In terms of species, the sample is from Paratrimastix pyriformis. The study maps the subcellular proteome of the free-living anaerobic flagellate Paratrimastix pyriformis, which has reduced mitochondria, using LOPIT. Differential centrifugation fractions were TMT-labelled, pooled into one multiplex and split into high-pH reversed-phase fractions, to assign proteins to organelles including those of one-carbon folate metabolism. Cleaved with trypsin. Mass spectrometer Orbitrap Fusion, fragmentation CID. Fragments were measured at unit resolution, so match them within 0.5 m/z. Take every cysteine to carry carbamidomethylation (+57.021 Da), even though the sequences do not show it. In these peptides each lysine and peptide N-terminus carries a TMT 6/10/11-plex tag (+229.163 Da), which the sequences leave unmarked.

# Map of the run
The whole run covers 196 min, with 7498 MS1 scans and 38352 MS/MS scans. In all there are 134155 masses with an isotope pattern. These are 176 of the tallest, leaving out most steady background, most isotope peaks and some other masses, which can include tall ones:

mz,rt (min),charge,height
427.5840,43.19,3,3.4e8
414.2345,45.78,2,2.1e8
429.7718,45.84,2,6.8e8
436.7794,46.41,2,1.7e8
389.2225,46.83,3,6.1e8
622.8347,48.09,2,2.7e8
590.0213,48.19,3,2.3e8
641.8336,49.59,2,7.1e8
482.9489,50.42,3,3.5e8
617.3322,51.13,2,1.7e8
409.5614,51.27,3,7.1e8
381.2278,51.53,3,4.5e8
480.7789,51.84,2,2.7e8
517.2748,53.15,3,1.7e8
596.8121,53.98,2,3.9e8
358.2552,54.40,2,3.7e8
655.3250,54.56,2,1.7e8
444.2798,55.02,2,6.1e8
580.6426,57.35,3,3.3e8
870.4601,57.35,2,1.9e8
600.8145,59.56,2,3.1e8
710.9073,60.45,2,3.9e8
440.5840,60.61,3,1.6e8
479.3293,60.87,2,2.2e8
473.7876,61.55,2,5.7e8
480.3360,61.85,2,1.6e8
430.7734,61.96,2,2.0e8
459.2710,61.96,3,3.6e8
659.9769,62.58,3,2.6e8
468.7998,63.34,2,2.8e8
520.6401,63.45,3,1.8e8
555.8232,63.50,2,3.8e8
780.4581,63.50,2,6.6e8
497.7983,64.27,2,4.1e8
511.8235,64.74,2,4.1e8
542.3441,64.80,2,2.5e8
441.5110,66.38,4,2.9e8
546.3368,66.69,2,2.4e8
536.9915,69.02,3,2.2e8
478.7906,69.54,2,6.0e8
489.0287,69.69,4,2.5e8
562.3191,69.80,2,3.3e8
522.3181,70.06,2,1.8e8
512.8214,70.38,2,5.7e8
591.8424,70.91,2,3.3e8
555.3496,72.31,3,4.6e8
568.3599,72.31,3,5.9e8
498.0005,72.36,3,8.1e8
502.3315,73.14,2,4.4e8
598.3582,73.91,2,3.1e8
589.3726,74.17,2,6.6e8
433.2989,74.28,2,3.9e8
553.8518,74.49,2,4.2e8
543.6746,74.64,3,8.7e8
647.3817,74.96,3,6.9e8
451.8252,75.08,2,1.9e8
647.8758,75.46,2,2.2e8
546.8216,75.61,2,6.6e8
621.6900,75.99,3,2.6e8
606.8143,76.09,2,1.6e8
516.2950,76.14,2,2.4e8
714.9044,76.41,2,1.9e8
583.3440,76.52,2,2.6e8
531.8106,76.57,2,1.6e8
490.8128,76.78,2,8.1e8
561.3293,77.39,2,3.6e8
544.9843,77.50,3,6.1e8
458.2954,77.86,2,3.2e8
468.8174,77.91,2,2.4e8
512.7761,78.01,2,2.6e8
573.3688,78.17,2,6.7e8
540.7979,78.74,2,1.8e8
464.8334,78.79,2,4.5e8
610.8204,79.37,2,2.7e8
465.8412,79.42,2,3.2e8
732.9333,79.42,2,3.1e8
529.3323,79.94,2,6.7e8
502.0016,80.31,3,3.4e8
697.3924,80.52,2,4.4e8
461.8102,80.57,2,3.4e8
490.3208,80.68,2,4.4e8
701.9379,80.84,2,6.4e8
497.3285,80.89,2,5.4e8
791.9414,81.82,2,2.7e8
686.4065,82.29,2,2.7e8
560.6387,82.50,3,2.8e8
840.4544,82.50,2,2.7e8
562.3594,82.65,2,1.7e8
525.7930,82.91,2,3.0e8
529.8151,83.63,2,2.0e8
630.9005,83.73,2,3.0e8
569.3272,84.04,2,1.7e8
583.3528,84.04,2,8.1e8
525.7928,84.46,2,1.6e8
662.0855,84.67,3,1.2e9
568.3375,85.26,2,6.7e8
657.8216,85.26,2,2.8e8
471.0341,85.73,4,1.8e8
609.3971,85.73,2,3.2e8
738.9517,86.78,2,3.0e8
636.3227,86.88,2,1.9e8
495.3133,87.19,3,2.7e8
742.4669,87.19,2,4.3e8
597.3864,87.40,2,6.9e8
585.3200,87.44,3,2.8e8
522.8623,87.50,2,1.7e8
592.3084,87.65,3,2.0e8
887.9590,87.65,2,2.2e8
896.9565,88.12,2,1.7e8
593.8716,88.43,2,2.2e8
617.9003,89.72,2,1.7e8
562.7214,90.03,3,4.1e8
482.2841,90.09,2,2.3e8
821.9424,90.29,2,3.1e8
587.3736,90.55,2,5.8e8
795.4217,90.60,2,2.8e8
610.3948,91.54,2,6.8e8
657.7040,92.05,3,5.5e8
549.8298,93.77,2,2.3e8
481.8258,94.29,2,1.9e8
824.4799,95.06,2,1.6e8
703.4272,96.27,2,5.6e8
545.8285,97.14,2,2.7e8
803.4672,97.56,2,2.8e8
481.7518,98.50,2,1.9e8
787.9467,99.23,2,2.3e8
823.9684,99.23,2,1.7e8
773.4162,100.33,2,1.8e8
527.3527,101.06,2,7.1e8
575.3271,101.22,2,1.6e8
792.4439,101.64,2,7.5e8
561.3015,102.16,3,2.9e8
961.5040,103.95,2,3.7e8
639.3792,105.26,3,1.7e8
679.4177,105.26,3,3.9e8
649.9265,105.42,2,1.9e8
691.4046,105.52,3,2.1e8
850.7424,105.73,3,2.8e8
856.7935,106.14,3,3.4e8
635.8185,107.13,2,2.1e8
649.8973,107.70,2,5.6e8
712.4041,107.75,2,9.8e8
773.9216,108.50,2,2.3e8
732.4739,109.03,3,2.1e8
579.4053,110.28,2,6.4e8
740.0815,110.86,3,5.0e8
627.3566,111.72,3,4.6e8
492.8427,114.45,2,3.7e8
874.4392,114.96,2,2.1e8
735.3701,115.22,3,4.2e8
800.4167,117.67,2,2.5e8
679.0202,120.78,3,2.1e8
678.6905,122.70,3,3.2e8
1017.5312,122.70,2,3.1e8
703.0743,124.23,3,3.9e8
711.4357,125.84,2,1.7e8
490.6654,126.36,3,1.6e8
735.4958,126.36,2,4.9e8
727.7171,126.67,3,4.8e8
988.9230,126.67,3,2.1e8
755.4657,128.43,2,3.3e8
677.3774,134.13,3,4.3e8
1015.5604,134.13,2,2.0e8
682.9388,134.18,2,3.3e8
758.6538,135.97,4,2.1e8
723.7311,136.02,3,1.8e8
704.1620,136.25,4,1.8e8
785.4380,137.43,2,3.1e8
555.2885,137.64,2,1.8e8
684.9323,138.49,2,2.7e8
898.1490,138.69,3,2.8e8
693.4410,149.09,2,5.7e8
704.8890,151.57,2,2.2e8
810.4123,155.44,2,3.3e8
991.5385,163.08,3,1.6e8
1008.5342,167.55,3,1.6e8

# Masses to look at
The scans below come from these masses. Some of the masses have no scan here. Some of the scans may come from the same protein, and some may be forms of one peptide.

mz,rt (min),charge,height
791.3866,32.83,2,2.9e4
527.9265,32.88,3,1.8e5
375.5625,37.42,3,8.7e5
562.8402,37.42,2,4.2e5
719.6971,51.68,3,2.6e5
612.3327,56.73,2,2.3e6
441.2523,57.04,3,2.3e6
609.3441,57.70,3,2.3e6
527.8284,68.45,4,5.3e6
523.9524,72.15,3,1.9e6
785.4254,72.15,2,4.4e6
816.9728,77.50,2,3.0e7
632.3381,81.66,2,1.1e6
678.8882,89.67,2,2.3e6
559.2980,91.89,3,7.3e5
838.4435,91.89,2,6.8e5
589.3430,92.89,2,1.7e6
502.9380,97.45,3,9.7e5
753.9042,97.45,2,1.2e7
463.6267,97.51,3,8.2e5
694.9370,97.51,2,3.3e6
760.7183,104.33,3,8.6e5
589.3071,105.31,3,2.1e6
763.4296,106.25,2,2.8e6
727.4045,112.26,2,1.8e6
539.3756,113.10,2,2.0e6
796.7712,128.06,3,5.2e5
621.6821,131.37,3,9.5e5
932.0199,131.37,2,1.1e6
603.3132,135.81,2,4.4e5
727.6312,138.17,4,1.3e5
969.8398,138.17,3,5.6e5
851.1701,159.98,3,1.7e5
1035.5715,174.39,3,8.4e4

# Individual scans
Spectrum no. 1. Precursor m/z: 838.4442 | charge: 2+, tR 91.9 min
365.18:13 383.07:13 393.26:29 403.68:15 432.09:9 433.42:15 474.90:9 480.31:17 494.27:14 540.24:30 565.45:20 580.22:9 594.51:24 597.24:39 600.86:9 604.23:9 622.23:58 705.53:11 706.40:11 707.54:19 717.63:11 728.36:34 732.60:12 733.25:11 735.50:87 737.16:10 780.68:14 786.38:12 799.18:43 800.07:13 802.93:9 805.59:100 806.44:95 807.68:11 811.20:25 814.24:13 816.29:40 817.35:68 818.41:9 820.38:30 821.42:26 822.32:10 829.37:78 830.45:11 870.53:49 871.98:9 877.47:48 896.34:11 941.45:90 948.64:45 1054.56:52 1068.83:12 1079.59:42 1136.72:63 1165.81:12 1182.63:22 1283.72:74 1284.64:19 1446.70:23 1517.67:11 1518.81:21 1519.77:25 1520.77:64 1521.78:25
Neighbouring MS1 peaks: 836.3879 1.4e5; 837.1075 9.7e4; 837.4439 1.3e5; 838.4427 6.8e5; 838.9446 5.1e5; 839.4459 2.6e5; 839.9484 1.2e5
Candidates, best first: {"YTQIAAAMGPPGGGR": 0.99}
From: Dynein heavy chain 1 (PAPYR_1981, A0ABQ8UXC6)
Peak annotations: 365.18 = a1; 393.26 = b1; 494.27 = b2; 540.24 = y6; 580.22 = y7-17; 594.51 = a3; 597.24 = y7; 604.23 = b3-18; 622.23 = b3; 707.54 = a4; 728.36 = y8; 735.50 = b4; 799.18 = y9; 800.07 = y9 isotope; 829.37 = precursor-18^2; 870.53 = y10; 877.47 = b6; 941.45 = y11; 948.64 = b7; 1054.56 = y12; 1079.59 = b8; 1136.72 = b9; 1182.63 = y13; 1283.72 = y14; 1284.64 = y14 isotope

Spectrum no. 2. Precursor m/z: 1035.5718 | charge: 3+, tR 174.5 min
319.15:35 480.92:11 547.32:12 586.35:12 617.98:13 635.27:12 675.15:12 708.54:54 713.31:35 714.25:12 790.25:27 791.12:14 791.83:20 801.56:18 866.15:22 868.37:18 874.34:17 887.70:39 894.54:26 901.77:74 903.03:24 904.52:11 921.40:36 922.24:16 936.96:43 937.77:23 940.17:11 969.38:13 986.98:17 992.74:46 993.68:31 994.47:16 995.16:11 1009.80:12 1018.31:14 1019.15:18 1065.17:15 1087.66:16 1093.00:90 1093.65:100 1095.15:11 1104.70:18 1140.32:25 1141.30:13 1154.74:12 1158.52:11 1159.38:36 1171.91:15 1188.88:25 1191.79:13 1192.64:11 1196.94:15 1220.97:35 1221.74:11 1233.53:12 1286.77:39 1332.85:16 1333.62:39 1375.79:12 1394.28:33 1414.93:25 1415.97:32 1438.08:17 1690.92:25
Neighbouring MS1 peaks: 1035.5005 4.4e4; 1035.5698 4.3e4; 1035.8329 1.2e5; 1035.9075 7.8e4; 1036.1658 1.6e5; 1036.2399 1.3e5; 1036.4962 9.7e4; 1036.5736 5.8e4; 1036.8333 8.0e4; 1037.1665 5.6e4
Candidates, best first: {"LSGSSWIASDVPFNPPPLLALPSPASVR": 0.60}
From: Cathepsin B2 cysteine protease (PAPYR_7845, A0ABQ8UC18), if the peptide is right
Peak annotations: 713.31 = y7; 714.25 = y7 isotope; 894.54 = b15^2; 936.96 = y18^2; 1104.70 = b19^2; 1140.32 = b20^2; 1196.94 = b21^2; 1220.97 = y12; 1233.53 = b10; 1332.85 = b11; 1414.93 = y14; 1690.92 = b14

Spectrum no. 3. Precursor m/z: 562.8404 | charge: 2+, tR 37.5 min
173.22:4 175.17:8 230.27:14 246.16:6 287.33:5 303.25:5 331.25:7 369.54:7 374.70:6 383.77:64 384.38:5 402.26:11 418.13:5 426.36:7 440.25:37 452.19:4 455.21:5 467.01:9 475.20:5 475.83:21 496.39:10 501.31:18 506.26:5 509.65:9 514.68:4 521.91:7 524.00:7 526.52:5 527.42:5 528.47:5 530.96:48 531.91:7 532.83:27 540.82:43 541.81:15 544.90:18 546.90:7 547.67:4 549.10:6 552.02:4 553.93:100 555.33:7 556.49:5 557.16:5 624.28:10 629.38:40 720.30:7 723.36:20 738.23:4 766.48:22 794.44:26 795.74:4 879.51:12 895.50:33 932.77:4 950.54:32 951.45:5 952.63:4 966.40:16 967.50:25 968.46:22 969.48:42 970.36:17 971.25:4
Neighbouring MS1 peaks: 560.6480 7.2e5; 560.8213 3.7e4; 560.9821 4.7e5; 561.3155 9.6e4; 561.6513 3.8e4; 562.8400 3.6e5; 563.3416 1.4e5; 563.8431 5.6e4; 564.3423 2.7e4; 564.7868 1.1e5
Candidates, best first: {"TAVQHLAR": 0.99}
From: Dynein heavy chain 1 (PAPYR_1981, A0ABQ8UXC6)
Peak annotations: 175.17 = y1; 246.16 = y2; 303.25 = a1; 331.25 = b1; 383.77 = b5^2; 384.38 = b2-18; 402.26 = b2; 440.25 = b6^2; 475.83 = b7^2; 496.39 = y4; 501.31 = b3; 553.93 = precursor-18^2; 624.28 = y5; 629.38 = b4; 723.36 = y6; 766.48 = b5; 794.44 = y7; 879.51 = b6; 950.54 = b7; 951.45 = b7 isotope

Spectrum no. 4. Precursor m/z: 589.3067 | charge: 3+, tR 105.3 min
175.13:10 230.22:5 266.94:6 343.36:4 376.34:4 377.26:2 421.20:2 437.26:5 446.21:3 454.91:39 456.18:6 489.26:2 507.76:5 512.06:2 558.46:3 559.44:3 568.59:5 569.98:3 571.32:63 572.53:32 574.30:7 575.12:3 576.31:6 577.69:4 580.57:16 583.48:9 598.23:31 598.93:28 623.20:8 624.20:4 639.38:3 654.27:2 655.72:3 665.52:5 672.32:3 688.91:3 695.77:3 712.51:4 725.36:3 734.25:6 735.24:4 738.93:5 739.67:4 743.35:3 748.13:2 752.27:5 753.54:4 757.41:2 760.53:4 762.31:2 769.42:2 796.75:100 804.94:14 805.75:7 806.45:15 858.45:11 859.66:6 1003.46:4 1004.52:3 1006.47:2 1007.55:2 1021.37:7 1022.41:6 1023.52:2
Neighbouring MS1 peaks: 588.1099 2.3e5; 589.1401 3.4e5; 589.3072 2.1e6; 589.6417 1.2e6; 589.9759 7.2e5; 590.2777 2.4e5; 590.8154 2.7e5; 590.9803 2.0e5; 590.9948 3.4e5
Candidates, best first: {"LIDTADREWFDR": 0.99}
From: Dynein heavy chain 1 (PAPYR_1981, A0ABQ8UXC6)
Peak annotations: 175.13 = y1; 343.36 = b1; 437.26 = y3; 454.91 = y6^2; 507.76 = b7^2; 571.32 = b3; 583.48 = precursor-18^3; 598.23 = y9^2; 623.20 = y4; 624.20 = y4 isotope; 655.72 = y10^2; 672.32 = b4; 725.36 = b5-18; 734.25 = y5-18; 738.93 = b10^2; 743.35 = b5; 752.27 = y5; 796.75 = b11^2; 858.45 = b6

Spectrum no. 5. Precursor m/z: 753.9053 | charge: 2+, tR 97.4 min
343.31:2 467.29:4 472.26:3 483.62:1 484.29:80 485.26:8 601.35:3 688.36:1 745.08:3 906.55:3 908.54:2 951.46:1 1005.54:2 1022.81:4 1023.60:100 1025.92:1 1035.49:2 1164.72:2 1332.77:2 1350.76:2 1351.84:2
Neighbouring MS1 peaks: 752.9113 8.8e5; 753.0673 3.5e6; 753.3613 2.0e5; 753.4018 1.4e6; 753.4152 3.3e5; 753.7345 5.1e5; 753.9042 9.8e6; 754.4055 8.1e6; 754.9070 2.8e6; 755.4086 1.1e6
Candidates, best first: {"LEESGYDPLVR": 0.99}
From: Iron-sulfur cluster assembly ATPase SufC (PAPYR_9323, A0ABQ8UCB6)
Peak annotations: 343.31 = b1; 467.29 = y4-17; 472.26 = b2; 484.29 = y4; 485.26 = y4 isotope; 601.35 = b3; 688.36 = b4; 745.08 = precursor-18^2; 906.55 = y8; 908.54 = b6; 1005.54 = b7-18; 1023.60 = b7; 1035.49 = y9; 1164.72 = y10; 1332.77 = b10

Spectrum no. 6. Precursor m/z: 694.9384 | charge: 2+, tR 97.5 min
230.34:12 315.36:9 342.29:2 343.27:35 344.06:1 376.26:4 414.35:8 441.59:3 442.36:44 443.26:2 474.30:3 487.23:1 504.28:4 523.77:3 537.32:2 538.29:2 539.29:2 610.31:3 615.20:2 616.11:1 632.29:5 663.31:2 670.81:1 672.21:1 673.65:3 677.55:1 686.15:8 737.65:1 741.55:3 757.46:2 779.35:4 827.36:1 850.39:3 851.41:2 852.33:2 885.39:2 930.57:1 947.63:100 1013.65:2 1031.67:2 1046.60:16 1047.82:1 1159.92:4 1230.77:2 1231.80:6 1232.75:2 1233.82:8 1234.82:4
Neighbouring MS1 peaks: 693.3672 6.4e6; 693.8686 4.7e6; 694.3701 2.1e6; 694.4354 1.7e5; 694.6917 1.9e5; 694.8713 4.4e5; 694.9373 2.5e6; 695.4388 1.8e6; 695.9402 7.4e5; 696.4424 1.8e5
Candidates, best first: {"LVPAFQQK": 0.99}
From: Intraflagellar transport protein (PAPYR_2273, A0ABQ8URT2)
Peak annotations: 315.36 = a1; 343.27 = b1; 376.26 = y1; 414.35 = a2; 442.36 = b2; 443.26 = b2 isotope; 474.30 = y6^2; 504.28 = y2; 523.77 = y7^2; 610.31 = b4; 632.29 = y3; 686.15 = precursor-18^2; 757.46 = b5; 779.35 = y4; 850.39 = y5; 851.41 = y5 isotope; 885.39 = b6; 947.63 = y6; 1013.65 = b7; 1046.60 = y7

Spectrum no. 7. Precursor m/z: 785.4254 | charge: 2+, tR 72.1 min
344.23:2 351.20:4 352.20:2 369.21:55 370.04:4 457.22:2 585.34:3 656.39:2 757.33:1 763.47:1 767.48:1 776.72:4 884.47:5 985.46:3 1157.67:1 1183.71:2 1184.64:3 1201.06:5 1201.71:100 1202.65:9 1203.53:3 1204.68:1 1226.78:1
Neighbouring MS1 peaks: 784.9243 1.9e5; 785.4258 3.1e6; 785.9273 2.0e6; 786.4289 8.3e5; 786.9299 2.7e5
Candidates, best first: {"NLQAEVTTDPPR": 0.99}
From: Iron-sulfur cluster assembly ATPase SufC (PAPYR_9323, A0ABQ8UCB6)
Peak annotations: 344.23 = b1; 351.20 = y3-18; 369.21 = y3; 370.04 = y3 isotope; 656.39 = b4; 884.47 = b6; 1183.71 = b9-18; 1184.64 = b9-17; 1201.71 = b9; 1202.65 = b9 isotope

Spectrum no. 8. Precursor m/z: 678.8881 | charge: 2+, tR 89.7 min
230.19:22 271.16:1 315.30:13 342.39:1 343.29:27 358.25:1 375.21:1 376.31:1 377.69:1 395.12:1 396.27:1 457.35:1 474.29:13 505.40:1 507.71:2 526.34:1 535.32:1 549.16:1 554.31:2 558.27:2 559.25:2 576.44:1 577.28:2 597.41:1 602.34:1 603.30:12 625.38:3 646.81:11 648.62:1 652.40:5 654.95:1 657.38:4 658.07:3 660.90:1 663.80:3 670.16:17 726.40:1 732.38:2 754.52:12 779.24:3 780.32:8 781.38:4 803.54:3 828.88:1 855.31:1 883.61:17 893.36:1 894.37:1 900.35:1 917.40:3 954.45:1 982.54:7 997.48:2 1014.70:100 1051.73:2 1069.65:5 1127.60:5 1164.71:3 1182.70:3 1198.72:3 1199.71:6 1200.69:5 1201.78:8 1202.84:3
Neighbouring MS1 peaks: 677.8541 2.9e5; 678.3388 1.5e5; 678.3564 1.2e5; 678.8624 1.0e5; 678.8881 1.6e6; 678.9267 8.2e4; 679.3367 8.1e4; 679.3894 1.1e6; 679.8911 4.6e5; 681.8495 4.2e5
Candidates, best first: {"LPNAEEVSLR": 0.99}
From: Dynein heavy chain 1 (PAPYR_1981, A0ABQ8UXC6)
Peak annotations: 315.30 = a1; 343.29 = b1; 474.29 = y4; 507.71 = y9^2; 554.31 = b3; 603.30 = y5; 625.38 = b4; 670.16 = precursor-18^2; 732.38 = y6; 754.52 = b5; 803.54 = y7; 883.61 = b6; 917.40 = y8; 982.54 = b7; 1014.70 = y9; 1051.73 = b8-18; 1069.65 = b8; 1164.71 = b9-18; 1182.70 = b9

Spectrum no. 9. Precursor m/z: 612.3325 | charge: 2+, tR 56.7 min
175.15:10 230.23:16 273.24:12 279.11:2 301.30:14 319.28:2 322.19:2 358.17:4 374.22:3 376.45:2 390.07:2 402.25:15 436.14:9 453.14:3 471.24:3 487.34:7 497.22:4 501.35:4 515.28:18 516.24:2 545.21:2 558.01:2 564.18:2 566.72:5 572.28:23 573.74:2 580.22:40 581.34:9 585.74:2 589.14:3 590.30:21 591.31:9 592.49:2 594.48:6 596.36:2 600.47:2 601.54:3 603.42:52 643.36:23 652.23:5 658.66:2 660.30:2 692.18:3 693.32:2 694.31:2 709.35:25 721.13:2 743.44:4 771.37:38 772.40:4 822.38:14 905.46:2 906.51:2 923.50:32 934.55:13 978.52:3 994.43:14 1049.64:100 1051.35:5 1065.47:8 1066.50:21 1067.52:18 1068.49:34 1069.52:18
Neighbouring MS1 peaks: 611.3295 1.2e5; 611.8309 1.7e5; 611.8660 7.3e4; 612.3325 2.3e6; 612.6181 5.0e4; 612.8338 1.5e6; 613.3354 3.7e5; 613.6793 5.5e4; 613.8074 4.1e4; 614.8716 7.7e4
Candidates, best first: {"ATLGAQYDR": 0.99}
From: Dynein heavy chain 1 (PAPYR_1981, A0ABQ8UXC6)
Peak annotations: 175.15 = y1; 273.24 = a1; 301.30 = b1; 374.22 = a2; 402.25 = b2; 436.14 = y3-17; 453.14 = y3; 487.34 = a3; 497.22 = b3-18; 515.28 = b3; 516.24 = b3 isotope; 564.18 = y4-17; 572.28 = b4; 603.42 = precursor-18^2; 643.36 = b5; 652.23 = y5; 709.35 = y6; 743.44 = a6; 771.37 = b6; 772.40 = b6 isotope; 822.38 = y7; 905.46 = y8-18; 923.50 = y8; 934.55 = b7; 1049.64 = b8

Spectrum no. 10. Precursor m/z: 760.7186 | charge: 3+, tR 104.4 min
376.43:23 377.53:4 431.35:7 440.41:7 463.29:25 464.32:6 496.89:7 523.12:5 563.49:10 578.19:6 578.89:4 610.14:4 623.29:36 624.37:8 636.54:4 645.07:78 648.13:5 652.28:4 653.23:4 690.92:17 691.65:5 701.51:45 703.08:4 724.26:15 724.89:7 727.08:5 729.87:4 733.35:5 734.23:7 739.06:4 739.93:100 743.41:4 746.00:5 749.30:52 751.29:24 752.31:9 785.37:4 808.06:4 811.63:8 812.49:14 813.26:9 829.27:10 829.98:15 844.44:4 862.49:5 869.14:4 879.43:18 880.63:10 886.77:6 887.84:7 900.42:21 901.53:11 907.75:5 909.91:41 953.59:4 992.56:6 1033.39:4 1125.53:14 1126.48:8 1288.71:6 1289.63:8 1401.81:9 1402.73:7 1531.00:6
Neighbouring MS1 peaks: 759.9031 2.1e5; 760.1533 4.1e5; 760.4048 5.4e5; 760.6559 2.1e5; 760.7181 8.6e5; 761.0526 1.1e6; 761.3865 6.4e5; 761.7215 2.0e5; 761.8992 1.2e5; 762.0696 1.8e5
Candidates, best first: {"TYGSFDPQYLQQCSK": 0.99}
From: Dynein heavy chain 1 (PAPYR_1981, A0ABQ8UXC6)
Peak annotations: 376.43 = y4^2 or y1; 440.41 = y5^2; 463.29 = y2; 464.32 = y2 isotope; 496.89 = y6^2; 563.49 = b8^2; 578.19 = y7^2; 623.29 = y3; 624.37 = y3 isotope; 645.07 = b9^2; 690.92 = y9^2; 701.51 = b10^2; 733.35 = y4-18; 751.29 = y4; 752.31 = y4 isotope; 785.37 = b5; 829.27 = b12^2; 862.49 = y5-17; 879.43 = y5; 900.42 = b6; 901.53 = b6 isotope; 909.91 = b13^2; 992.56 = y6; 1125.53 = b8; 1126.48 = b8 isotope; 1288.71 = b9; 1401.81 = b10; 1402.73 = b10 isotope

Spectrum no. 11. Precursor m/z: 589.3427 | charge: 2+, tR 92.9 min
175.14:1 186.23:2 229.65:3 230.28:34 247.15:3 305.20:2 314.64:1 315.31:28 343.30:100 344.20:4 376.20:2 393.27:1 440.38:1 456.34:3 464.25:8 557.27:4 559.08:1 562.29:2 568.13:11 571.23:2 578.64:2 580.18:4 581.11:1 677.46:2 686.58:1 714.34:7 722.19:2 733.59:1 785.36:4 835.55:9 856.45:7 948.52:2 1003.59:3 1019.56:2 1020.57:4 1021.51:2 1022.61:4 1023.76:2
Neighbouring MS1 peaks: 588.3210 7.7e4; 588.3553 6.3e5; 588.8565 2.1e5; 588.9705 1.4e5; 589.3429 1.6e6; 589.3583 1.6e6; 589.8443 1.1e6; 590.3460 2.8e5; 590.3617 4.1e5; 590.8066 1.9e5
Candidates, best first: {"IIEEAAFR": 0.99}
From: Dynein heavy chain 1 (PAPYR_1981, A0ABQ8UXC6)
Peak annotations: 175.14 = y1; 315.31 = a1; 343.30 = b1; 456.34 = b2; 464.25 = y4; 557.27 = a3; 580.18 = precursor-18^2; 714.34 = b4; 722.19 = y6; 785.36 = b5; 835.55 = y7; 856.45 = b6; 1003.59 = b7

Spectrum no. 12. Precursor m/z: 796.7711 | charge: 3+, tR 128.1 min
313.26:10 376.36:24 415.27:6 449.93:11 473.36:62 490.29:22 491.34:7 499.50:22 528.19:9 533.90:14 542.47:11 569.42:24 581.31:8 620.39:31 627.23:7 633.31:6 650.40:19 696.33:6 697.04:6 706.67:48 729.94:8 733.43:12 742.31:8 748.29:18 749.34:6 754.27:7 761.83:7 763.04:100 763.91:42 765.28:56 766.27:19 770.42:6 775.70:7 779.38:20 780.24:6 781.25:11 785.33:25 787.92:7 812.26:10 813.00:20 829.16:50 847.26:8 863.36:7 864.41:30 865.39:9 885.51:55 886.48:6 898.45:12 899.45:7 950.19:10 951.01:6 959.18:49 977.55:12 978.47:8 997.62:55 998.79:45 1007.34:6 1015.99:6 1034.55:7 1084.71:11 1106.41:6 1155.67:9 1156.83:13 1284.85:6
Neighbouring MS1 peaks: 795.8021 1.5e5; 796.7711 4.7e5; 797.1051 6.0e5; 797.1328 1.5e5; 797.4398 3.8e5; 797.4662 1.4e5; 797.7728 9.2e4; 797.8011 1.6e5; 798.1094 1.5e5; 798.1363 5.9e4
Candidates, best first: {"AGLANELVSAQQLVDCNK": 0.99}
From: Cathepsin B2 cysteine protease (PAPYR_7845, A0ABQ8UC18)
Peak annotations: 376.36 = y1; 449.93 = b7^2; 490.29 = y2; 491.34 = y2 isotope; 499.50 = b8^2; 533.90 = b9-18^2; 542.47 = b4; 569.42 = b10-18^2; 650.40 = y3; 696.33 = y10^2; 706.67 = b12^2; 748.29 = y4-17; 749.34 = y4-17 isotope; 763.04 = b13^2; 765.28 = y4; 766.27 = y4 isotope; 785.33 = b6; 812.26 = b14^2; 864.41 = y5; 865.39 = y5 isotope; 898.45 = b7; 899.45 = b7 isotope; 950.19 = b16^2; 977.55 = y6; 978.47 = y6 isotope; 997.62 = b8; 1015.99 = y16^2; 1084.71 = b9; 1155.67 = b10

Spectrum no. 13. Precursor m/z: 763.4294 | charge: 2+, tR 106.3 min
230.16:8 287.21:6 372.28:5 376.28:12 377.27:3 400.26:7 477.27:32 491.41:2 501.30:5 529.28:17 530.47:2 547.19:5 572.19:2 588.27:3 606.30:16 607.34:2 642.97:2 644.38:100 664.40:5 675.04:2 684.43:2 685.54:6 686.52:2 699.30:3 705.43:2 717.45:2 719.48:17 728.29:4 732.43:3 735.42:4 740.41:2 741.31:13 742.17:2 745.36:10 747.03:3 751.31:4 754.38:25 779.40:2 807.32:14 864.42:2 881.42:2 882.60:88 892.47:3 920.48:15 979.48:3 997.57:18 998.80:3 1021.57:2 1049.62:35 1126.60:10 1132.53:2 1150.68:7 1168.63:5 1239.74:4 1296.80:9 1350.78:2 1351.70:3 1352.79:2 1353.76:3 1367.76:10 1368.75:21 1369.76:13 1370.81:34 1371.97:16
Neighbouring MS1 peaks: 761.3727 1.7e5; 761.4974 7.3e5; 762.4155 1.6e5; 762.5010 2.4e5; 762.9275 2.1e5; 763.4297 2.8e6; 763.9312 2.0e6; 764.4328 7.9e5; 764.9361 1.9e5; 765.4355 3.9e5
Candidates, best first: {"GLEDYLETK": 0.99}
From: Dynein heavy chain 1 (PAPYR_1981, A0ABQ8UXC6)
Peak annotations: 287.21 = b1; 372.28 = a2; 376.28 = y1; 377.27 = y1 isotope; 400.26 = b2; 477.27 = y2; 501.30 = a3; 529.28 = b3; 530.47 = b3 isotope; 606.30 = y3; 607.34 = y3 isotope; 644.38 = b4; 719.48 = y4; 754.38 = precursor-18^2; 807.32 = b5; 864.42 = y5-18; 882.60 = y5; 892.47 = a6; 920.48 = b6; 979.48 = y6-18; 997.57 = y6; 1021.57 = a7; 1049.62 = b7; 1126.60 = y7; 1150.68 = b8; 1239.74 = y8

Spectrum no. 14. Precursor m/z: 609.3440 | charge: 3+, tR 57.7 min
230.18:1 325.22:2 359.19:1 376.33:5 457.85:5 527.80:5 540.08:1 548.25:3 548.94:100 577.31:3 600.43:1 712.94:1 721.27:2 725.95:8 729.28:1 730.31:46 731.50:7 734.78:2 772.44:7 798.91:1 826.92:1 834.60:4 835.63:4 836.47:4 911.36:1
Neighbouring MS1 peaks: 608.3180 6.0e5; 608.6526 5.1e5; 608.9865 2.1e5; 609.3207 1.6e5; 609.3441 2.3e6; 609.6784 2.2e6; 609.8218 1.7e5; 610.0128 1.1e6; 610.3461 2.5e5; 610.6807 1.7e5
Candidates, best first: {"EQQDPARPALDK": 0.90}
From: Dynein heavy chain 1 (PAPYR_1981, A0ABQ8UXC6)
Peak annotations: 376.33 = y1; 527.80 = b7^2; 548.94 = y8^2; 730.31 = b4; 731.50 = b4 isotope; 772.44 = y5

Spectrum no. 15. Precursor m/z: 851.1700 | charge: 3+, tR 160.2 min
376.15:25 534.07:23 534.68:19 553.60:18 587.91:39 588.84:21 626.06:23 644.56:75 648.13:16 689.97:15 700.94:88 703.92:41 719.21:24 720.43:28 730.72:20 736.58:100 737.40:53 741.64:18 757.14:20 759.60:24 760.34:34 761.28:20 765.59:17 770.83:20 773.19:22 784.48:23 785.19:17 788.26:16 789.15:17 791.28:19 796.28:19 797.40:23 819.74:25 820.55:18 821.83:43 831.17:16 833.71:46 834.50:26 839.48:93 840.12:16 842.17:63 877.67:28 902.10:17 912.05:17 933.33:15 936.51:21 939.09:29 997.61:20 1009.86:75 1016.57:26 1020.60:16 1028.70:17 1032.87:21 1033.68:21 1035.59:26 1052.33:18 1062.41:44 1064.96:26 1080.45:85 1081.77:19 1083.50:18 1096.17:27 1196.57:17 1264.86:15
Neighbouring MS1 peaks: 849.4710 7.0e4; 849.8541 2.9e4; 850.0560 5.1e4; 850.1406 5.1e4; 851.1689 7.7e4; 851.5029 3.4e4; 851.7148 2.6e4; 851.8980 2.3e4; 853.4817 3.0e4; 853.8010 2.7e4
Candidates, best first: {"ILPHLDANALLAPLLAQAGSPAR": 0.85}
From: HAUS augmin-like complex subunit 6 N-terminus (PAPYR_4443, A0ABQ8UKD5)
Peak annotations: 587.91 = b9^2; 644.56 = b10^2; 700.94 = b11^2; 736.58 = b12^2; 785.19 = b13^2; 997.61 = b17^2; 1080.45 = y11; 1096.17 = b20-18^2 or y22-18^2; 1264.86 = y13

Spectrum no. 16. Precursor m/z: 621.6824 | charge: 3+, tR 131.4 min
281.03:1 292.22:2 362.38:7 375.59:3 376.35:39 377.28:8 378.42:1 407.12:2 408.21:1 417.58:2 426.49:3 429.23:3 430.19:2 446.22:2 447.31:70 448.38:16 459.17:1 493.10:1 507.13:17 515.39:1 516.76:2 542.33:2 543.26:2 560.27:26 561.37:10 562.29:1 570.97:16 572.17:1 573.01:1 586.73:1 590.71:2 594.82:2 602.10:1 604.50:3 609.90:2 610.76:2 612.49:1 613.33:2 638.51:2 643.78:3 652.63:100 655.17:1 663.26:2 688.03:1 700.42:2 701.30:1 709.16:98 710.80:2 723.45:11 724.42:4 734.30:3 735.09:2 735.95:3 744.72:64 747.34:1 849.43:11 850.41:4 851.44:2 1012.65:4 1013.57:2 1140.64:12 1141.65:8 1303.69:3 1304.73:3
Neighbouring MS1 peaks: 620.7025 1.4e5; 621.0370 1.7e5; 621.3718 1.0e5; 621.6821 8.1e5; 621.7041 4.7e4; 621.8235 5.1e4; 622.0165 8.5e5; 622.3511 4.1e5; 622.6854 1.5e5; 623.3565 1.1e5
Candidates, best first: {"DLLYDYQYLAK": 0.99}
From: Dynein heavy chain 1 (PAPYR_1981, A0ABQ8UXC6)
Peak annotations: 362.38 = y4^2; 376.35 = y1; 377.28 = y1 isotope; 426.49 = y5^2; 429.23 = y2-18; 447.31 = y2; 448.38 = y2 isotope; 507.13 = b6^2; 542.33 = y3-18; 560.27 = y3; 561.37 = y3 isotope; 570.97 = b7^2; 652.63 = b8^2; 709.16 = b9^2; 723.45 = y4; 724.42 = y4 isotope; 734.30 = b4; 744.72 = b10^2; 849.43 = b5; 850.41 = b5 isotope; 1012.65 = b6; 1013.57 = b6 isotope; 1140.64 = b7; 1141.65 = b7 isotope; 1303.69 = b8; 1304.73 = b8 isotope

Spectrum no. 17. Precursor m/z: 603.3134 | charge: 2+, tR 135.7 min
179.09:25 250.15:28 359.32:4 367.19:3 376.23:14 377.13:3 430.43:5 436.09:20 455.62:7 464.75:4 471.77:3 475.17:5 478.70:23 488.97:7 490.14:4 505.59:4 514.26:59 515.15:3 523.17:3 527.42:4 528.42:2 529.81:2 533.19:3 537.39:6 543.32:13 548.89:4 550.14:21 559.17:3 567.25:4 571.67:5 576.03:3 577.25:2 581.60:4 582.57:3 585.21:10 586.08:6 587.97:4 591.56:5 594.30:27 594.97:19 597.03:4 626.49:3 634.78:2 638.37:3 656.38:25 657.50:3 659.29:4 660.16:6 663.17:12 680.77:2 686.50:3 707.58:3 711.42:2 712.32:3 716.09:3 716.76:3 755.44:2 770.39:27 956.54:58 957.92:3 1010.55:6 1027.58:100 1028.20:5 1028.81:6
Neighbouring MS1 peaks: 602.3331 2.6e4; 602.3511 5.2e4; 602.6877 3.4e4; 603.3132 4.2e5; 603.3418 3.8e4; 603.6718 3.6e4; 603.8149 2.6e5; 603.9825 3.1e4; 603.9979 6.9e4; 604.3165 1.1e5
Candidates, best first: {"EALLNWAC": 0.99}
From: Cathepsin B2 cysteine protease (PAPYR_7845, A0ABQ8UC18)
Peak annotations: 179.09 = y1; 250.15 = y2; 359.32 = b1; 430.43 = b2; 436.09 = y3; 533.19 = y4-17; 543.32 = b3; 550.14 = y4; 594.30 = precursor-18^2; 638.37 = b4-18; 656.38 = b4; 657.50 = b4 isotope; 663.17 = y5; 770.39 = b5; 956.54 = b6; 1010.55 = b7-17; 1027.58 = b7

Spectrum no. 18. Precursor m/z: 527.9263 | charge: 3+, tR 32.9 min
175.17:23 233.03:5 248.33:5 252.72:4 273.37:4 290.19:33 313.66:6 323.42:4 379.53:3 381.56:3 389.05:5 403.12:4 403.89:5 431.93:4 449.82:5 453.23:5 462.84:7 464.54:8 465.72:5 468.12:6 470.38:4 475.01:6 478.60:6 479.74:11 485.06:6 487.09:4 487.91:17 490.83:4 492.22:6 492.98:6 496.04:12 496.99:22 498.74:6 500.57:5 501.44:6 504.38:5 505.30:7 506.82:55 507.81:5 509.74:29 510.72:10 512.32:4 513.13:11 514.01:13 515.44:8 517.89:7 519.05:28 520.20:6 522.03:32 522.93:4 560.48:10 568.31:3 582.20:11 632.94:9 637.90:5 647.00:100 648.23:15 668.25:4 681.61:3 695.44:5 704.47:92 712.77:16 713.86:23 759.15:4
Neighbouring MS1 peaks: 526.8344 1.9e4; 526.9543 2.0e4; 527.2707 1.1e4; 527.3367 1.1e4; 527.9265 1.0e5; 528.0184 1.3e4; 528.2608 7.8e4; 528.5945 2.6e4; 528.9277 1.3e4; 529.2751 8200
Candidates, best first: {"CRPYQGATEDR": 0.99}
From: Cathepsin B2 cysteine protease (PAPYR_7845, A0ABQ8UC18)
Peak annotations: 175.17 = y1; 290.19 = y2; 509.74 = y9-18^2; 519.05 = y9^2; 522.03 = precursor-18^3; 582.20 = b8^2; 647.00 = b9^2; 704.47 = b10^2

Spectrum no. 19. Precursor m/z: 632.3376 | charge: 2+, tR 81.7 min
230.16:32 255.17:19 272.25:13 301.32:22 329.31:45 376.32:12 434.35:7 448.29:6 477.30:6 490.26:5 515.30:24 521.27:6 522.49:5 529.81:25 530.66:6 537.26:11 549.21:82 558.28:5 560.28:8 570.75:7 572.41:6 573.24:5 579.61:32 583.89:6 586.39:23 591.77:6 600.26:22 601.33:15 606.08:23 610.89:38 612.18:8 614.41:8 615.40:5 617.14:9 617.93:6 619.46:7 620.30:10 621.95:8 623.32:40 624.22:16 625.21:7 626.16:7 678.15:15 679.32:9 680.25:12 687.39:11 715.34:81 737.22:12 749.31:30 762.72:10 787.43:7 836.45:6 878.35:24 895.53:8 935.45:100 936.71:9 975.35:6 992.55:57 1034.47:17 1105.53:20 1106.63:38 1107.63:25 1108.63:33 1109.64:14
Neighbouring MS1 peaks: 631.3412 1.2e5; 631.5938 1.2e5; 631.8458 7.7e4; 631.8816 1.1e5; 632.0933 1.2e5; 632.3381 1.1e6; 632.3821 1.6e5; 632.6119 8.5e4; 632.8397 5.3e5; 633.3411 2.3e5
Candidates, best first: {"VWAEYNPR": 0.99}
From: Dynein heavy chain 1 (PAPYR_1981, A0ABQ8UXC6)
Peak annotations: 255.17 = y2-17; 272.25 = y2; 301.32 = a1; 329.31 = b1; 515.30 = b2; 549.21 = y4; 558.28 = a3; 586.39 = b3; 623.32 = precursor-18^2; 687.39 = a4; 715.34 = b4; 749.31 = y6; 878.35 = b5; 935.45 = y7; 992.55 = b6

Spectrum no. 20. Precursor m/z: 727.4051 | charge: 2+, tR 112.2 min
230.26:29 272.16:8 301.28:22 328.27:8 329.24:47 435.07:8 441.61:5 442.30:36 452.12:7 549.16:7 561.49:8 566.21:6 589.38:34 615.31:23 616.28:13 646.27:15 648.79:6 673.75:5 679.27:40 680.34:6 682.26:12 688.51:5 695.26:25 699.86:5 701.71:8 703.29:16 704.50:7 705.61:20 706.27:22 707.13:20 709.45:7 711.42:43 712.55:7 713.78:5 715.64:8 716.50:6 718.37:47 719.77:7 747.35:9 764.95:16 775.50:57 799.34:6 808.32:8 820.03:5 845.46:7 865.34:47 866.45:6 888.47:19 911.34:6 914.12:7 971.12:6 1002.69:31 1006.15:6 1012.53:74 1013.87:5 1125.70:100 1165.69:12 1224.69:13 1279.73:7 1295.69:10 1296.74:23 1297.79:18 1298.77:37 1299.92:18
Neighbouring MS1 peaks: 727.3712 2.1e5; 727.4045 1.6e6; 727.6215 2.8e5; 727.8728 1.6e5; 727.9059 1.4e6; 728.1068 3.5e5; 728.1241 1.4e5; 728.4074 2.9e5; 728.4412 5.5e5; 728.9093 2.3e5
Candidates, best first: {"VLFGEINYGGR": 0.99}
From: Dynein heavy chain 1 (PAPYR_1981, A0ABQ8UXC6)
Peak annotations: 272.16 = y3-17; 301.28 = a1; 329.24 = b1; 435.07 = y4-17; 442.30 = b2; 452.12 = y4; 549.16 = y5-17; 561.49 = a3; 566.21 = y5; 589.38 = b3; 646.27 = b4; 679.27 = y6; 680.34 = y6 isotope; 718.37 = precursor-18^2; 775.50 = b5; 808.32 = y7; 865.34 = y8; 866.45 = y8 isotope; 888.47 = b6; 1002.69 = b7; 1012.53 = y9; 1125.70 = y10; 1165.69 = b8; 1279.73 = b10

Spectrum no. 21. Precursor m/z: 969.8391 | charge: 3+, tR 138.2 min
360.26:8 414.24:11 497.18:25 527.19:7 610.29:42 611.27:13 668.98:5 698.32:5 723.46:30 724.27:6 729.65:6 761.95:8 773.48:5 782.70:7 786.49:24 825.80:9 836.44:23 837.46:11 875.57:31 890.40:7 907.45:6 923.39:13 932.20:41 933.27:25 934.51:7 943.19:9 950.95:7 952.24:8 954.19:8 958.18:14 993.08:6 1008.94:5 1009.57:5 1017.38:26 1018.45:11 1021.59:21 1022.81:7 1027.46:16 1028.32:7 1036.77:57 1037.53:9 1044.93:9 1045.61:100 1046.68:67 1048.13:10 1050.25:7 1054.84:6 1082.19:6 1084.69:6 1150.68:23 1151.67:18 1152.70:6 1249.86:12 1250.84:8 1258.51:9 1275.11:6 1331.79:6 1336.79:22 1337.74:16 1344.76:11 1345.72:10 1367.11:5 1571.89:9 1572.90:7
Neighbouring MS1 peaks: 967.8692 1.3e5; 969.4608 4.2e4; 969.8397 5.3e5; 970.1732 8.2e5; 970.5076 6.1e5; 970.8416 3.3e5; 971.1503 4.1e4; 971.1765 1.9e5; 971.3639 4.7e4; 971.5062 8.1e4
Candidates, best first: {"AWCLDGLPSDNLSVENALILHNAR": 0.99}
From: Dynein heavy chain 1 (PAPYR_1981, A0ABQ8UXC6)
Peak annotations: 360.26 = y3; 497.18 = y4; 610.29 = y5; 611.27 = y5 isotope; 668.98 = y12^2; 723.46 = y6; 724.27 = y6 isotope; 773.48 = y14-18^2; 782.70 = y14^2; 786.49 = b12^2; 836.44 = y7; 837.46 = y7 isotope; 875.57 = b5; 907.45 = y8; 932.20 = y17^2; 1017.38 = y19^2; 1021.59 = y9; 1027.46 = b7-18 or b17-18^2; 1036.77 = b17^2; 1045.61 = b7; 1046.68 = b7 isotope; 1150.68 = y10; 1151.67 = y10 isotope; 1249.86 = y11; 1250.84 = y11 isotope; 1331.79 = b22^2; 1336.79 = y12; 1337.74 = y12 isotope; 1344.76 = b10; 1345.72 = b10 isotope; 1367.11 = b23^2; 1571.89 = b12; 1572.90 = b12 isotope

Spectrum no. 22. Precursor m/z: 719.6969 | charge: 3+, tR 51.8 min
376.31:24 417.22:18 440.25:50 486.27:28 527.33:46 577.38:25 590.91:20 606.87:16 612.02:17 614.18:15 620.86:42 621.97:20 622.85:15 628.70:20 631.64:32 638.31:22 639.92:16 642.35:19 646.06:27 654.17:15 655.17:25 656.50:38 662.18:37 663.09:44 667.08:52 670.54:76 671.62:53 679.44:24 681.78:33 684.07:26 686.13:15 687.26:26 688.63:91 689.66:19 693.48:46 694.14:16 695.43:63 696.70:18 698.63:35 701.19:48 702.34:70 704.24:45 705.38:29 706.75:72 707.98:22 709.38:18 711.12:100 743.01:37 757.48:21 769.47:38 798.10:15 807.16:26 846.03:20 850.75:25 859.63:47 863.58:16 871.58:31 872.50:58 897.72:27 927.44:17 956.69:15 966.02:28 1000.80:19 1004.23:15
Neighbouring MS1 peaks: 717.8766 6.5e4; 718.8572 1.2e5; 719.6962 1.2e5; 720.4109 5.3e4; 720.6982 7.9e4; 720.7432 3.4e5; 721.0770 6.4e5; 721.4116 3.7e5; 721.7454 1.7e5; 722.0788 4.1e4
Candidates, best first: {"AGGAPSVQQQSSSSESPAPR": 0.99}
From: PAS domain sensory protein FXL5 (PAPYR_2371, A0ABQ8UQ74)
Peak annotations: 440.25 = y4; 486.27 = b4; 527.33 = y5; 577.38 = b10^2; 612.02 = b11-18^2; 620.86 = b11^2; 638.31 = y6-18; 656.50 = y6; 670.54 = b6; 769.47 = b7; 807.16 = b15-18^2; 859.63 = b16^2; 897.72 = b8

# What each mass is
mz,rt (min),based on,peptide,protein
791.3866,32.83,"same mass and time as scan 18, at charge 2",CRPYQGATEDR,Cathepsin B2 cysteine protease (A0ABQ8UC18)
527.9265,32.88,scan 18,CRPYQGATEDR,Cathepsin B2 cysteine protease (A0ABQ8UC18)
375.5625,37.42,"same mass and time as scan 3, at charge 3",TAVQHLAR,Dynein heavy chain 1 (A0ABQ8UXC6)
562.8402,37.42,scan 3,TAVQHLAR,Dynein heavy chain 1 (A0ABQ8UXC6)
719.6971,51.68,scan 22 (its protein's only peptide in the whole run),AGGAPSVQQQSSSSESPAPR,PAS domain sensory protein FXL5 (A0ABQ8UQ74) (rests on one peptide)
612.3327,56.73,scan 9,ATLGAQYDR,Dynein heavy chain 1 (A0ABQ8UXC6)
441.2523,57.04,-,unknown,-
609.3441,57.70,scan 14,EQQDPARPALDK,Dynein heavy chain 1 (A0ABQ8UXC6)
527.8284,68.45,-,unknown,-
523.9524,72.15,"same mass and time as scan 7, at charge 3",NLQAEVTTDPPR,Iron-sulfur cluster assembly ATPase SufC (A0ABQ8UCB6)
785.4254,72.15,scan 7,NLQAEVTTDPPR,Iron-sulfur cluster assembly ATPase SufC (A0ABQ8UCB6)
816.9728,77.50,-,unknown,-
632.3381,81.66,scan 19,VWAEYNPR,Dynein heavy chain 1 (A0ABQ8UXC6)
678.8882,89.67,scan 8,LPNAEEVSLR,Dynein heavy chain 1 (A0ABQ8UXC6)
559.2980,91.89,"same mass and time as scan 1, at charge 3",YTQIAAAMGPPGGGR,Dynein heavy chain 1 (A0ABQ8UXC6)
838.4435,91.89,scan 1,YTQIAAAMGPPGGGR,Dynein heavy chain 1 (A0ABQ8UXC6)
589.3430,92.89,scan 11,IIEEAAFR,Dynein heavy chain 1 (A0ABQ8UXC6)
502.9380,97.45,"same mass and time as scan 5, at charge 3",LEESGYDPLVR,Iron-sulfur cluster assembly ATPase SufC (A0ABQ8UCB6)
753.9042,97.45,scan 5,LEESGYDPLVR,Iron-sulfur cluster assembly ATPase SufC (A0ABQ8UCB6)
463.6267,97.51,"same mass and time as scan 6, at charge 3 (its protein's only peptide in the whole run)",LVPAFQQK,Intraflagellar transport protein (A0ABQ8URT2) (rests on one peptide)
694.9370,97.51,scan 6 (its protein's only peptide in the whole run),LVPAFQQK,Intraflagellar transport protein (A0ABQ8URT2) (rests on one peptide)
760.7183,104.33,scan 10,TYGSFDPQYLQQCSK,Dynein heavy chain 1 (A0ABQ8UXC6)
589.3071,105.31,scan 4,LIDTADREWFDR,Dynein heavy chain 1 (A0ABQ8UXC6)
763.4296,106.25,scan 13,GLEDYLETK,Dynein heavy chain 1 (A0ABQ8UXC6)
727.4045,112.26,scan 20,VLFGEINYGGR,Dynein heavy chain 1 (A0ABQ8UXC6)
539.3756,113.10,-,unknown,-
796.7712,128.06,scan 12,AGLANELVSAQQLVDCNK,Cathepsin B2 cysteine protease (A0ABQ8UC18)
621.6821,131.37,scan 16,DLLYDYQYLAK,Dynein heavy chain 1 (A0ABQ8UXC6)
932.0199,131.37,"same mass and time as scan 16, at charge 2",DLLYDYQYLAK,Dynein heavy chain 1 (A0ABQ8UXC6)
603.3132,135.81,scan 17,EALLNWAC,Cathepsin B2 cysteine protease (A0ABQ8UC18)
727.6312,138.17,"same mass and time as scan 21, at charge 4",AWCLDGLPSDNLSVENALILHNAR,Dynein heavy chain 1 (A0ABQ8UXC6)
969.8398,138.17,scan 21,AWCLDGLPSDNLSVENALILHNAR,Dynein heavy chain 1 (A0ABQ8UXC6)
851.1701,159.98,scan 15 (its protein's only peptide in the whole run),ILPHLDANALLAPLLAQAGSPAR,HAUS augmin-like complex subunit 6 N-terminus (A0ABQ8UKD5) (rests on one peptide)
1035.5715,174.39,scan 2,LSGSSWIASDVPFNPPPLLALPSPASVR (uncertain),"Cathepsin B2 cysteine protease (A0ABQ8UC18), if the peptide is right"

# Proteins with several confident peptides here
- Scans 1, 3, 4, 8, 9, 10, 11, 13, 14, 16, 19, 20 and 21: 13 peptides of Dynein heavy chain 1 (PAPYR_1981, A0ABQ8UXC6). These scans cover residues 119-128, 138-145, 328-335, 704-715, 1410-1418, 2175-2183, 2306-2316, 2480-2494, 2614-2625, 2700-2707, 3392-3415, 3982-3996 and 4060-4070 of its 4447 residues.
- Scans 5 and 7: 2 peptides of Iron-sulfur cluster assembly ATPase SufC (PAPYR_9323, A0ABQ8UCB6). These scans cover residues 12-23 and 247-257 of its 295 residues.
- Scans 12, 17 and 18: 3 peptides of Cathepsin B2 cysteine protease (PAPYR_7845, A0ABQ8UC18). These scans cover residues 115-132, 171-181 and 528-535 of its 677 residues. Scan 2 may belong here too.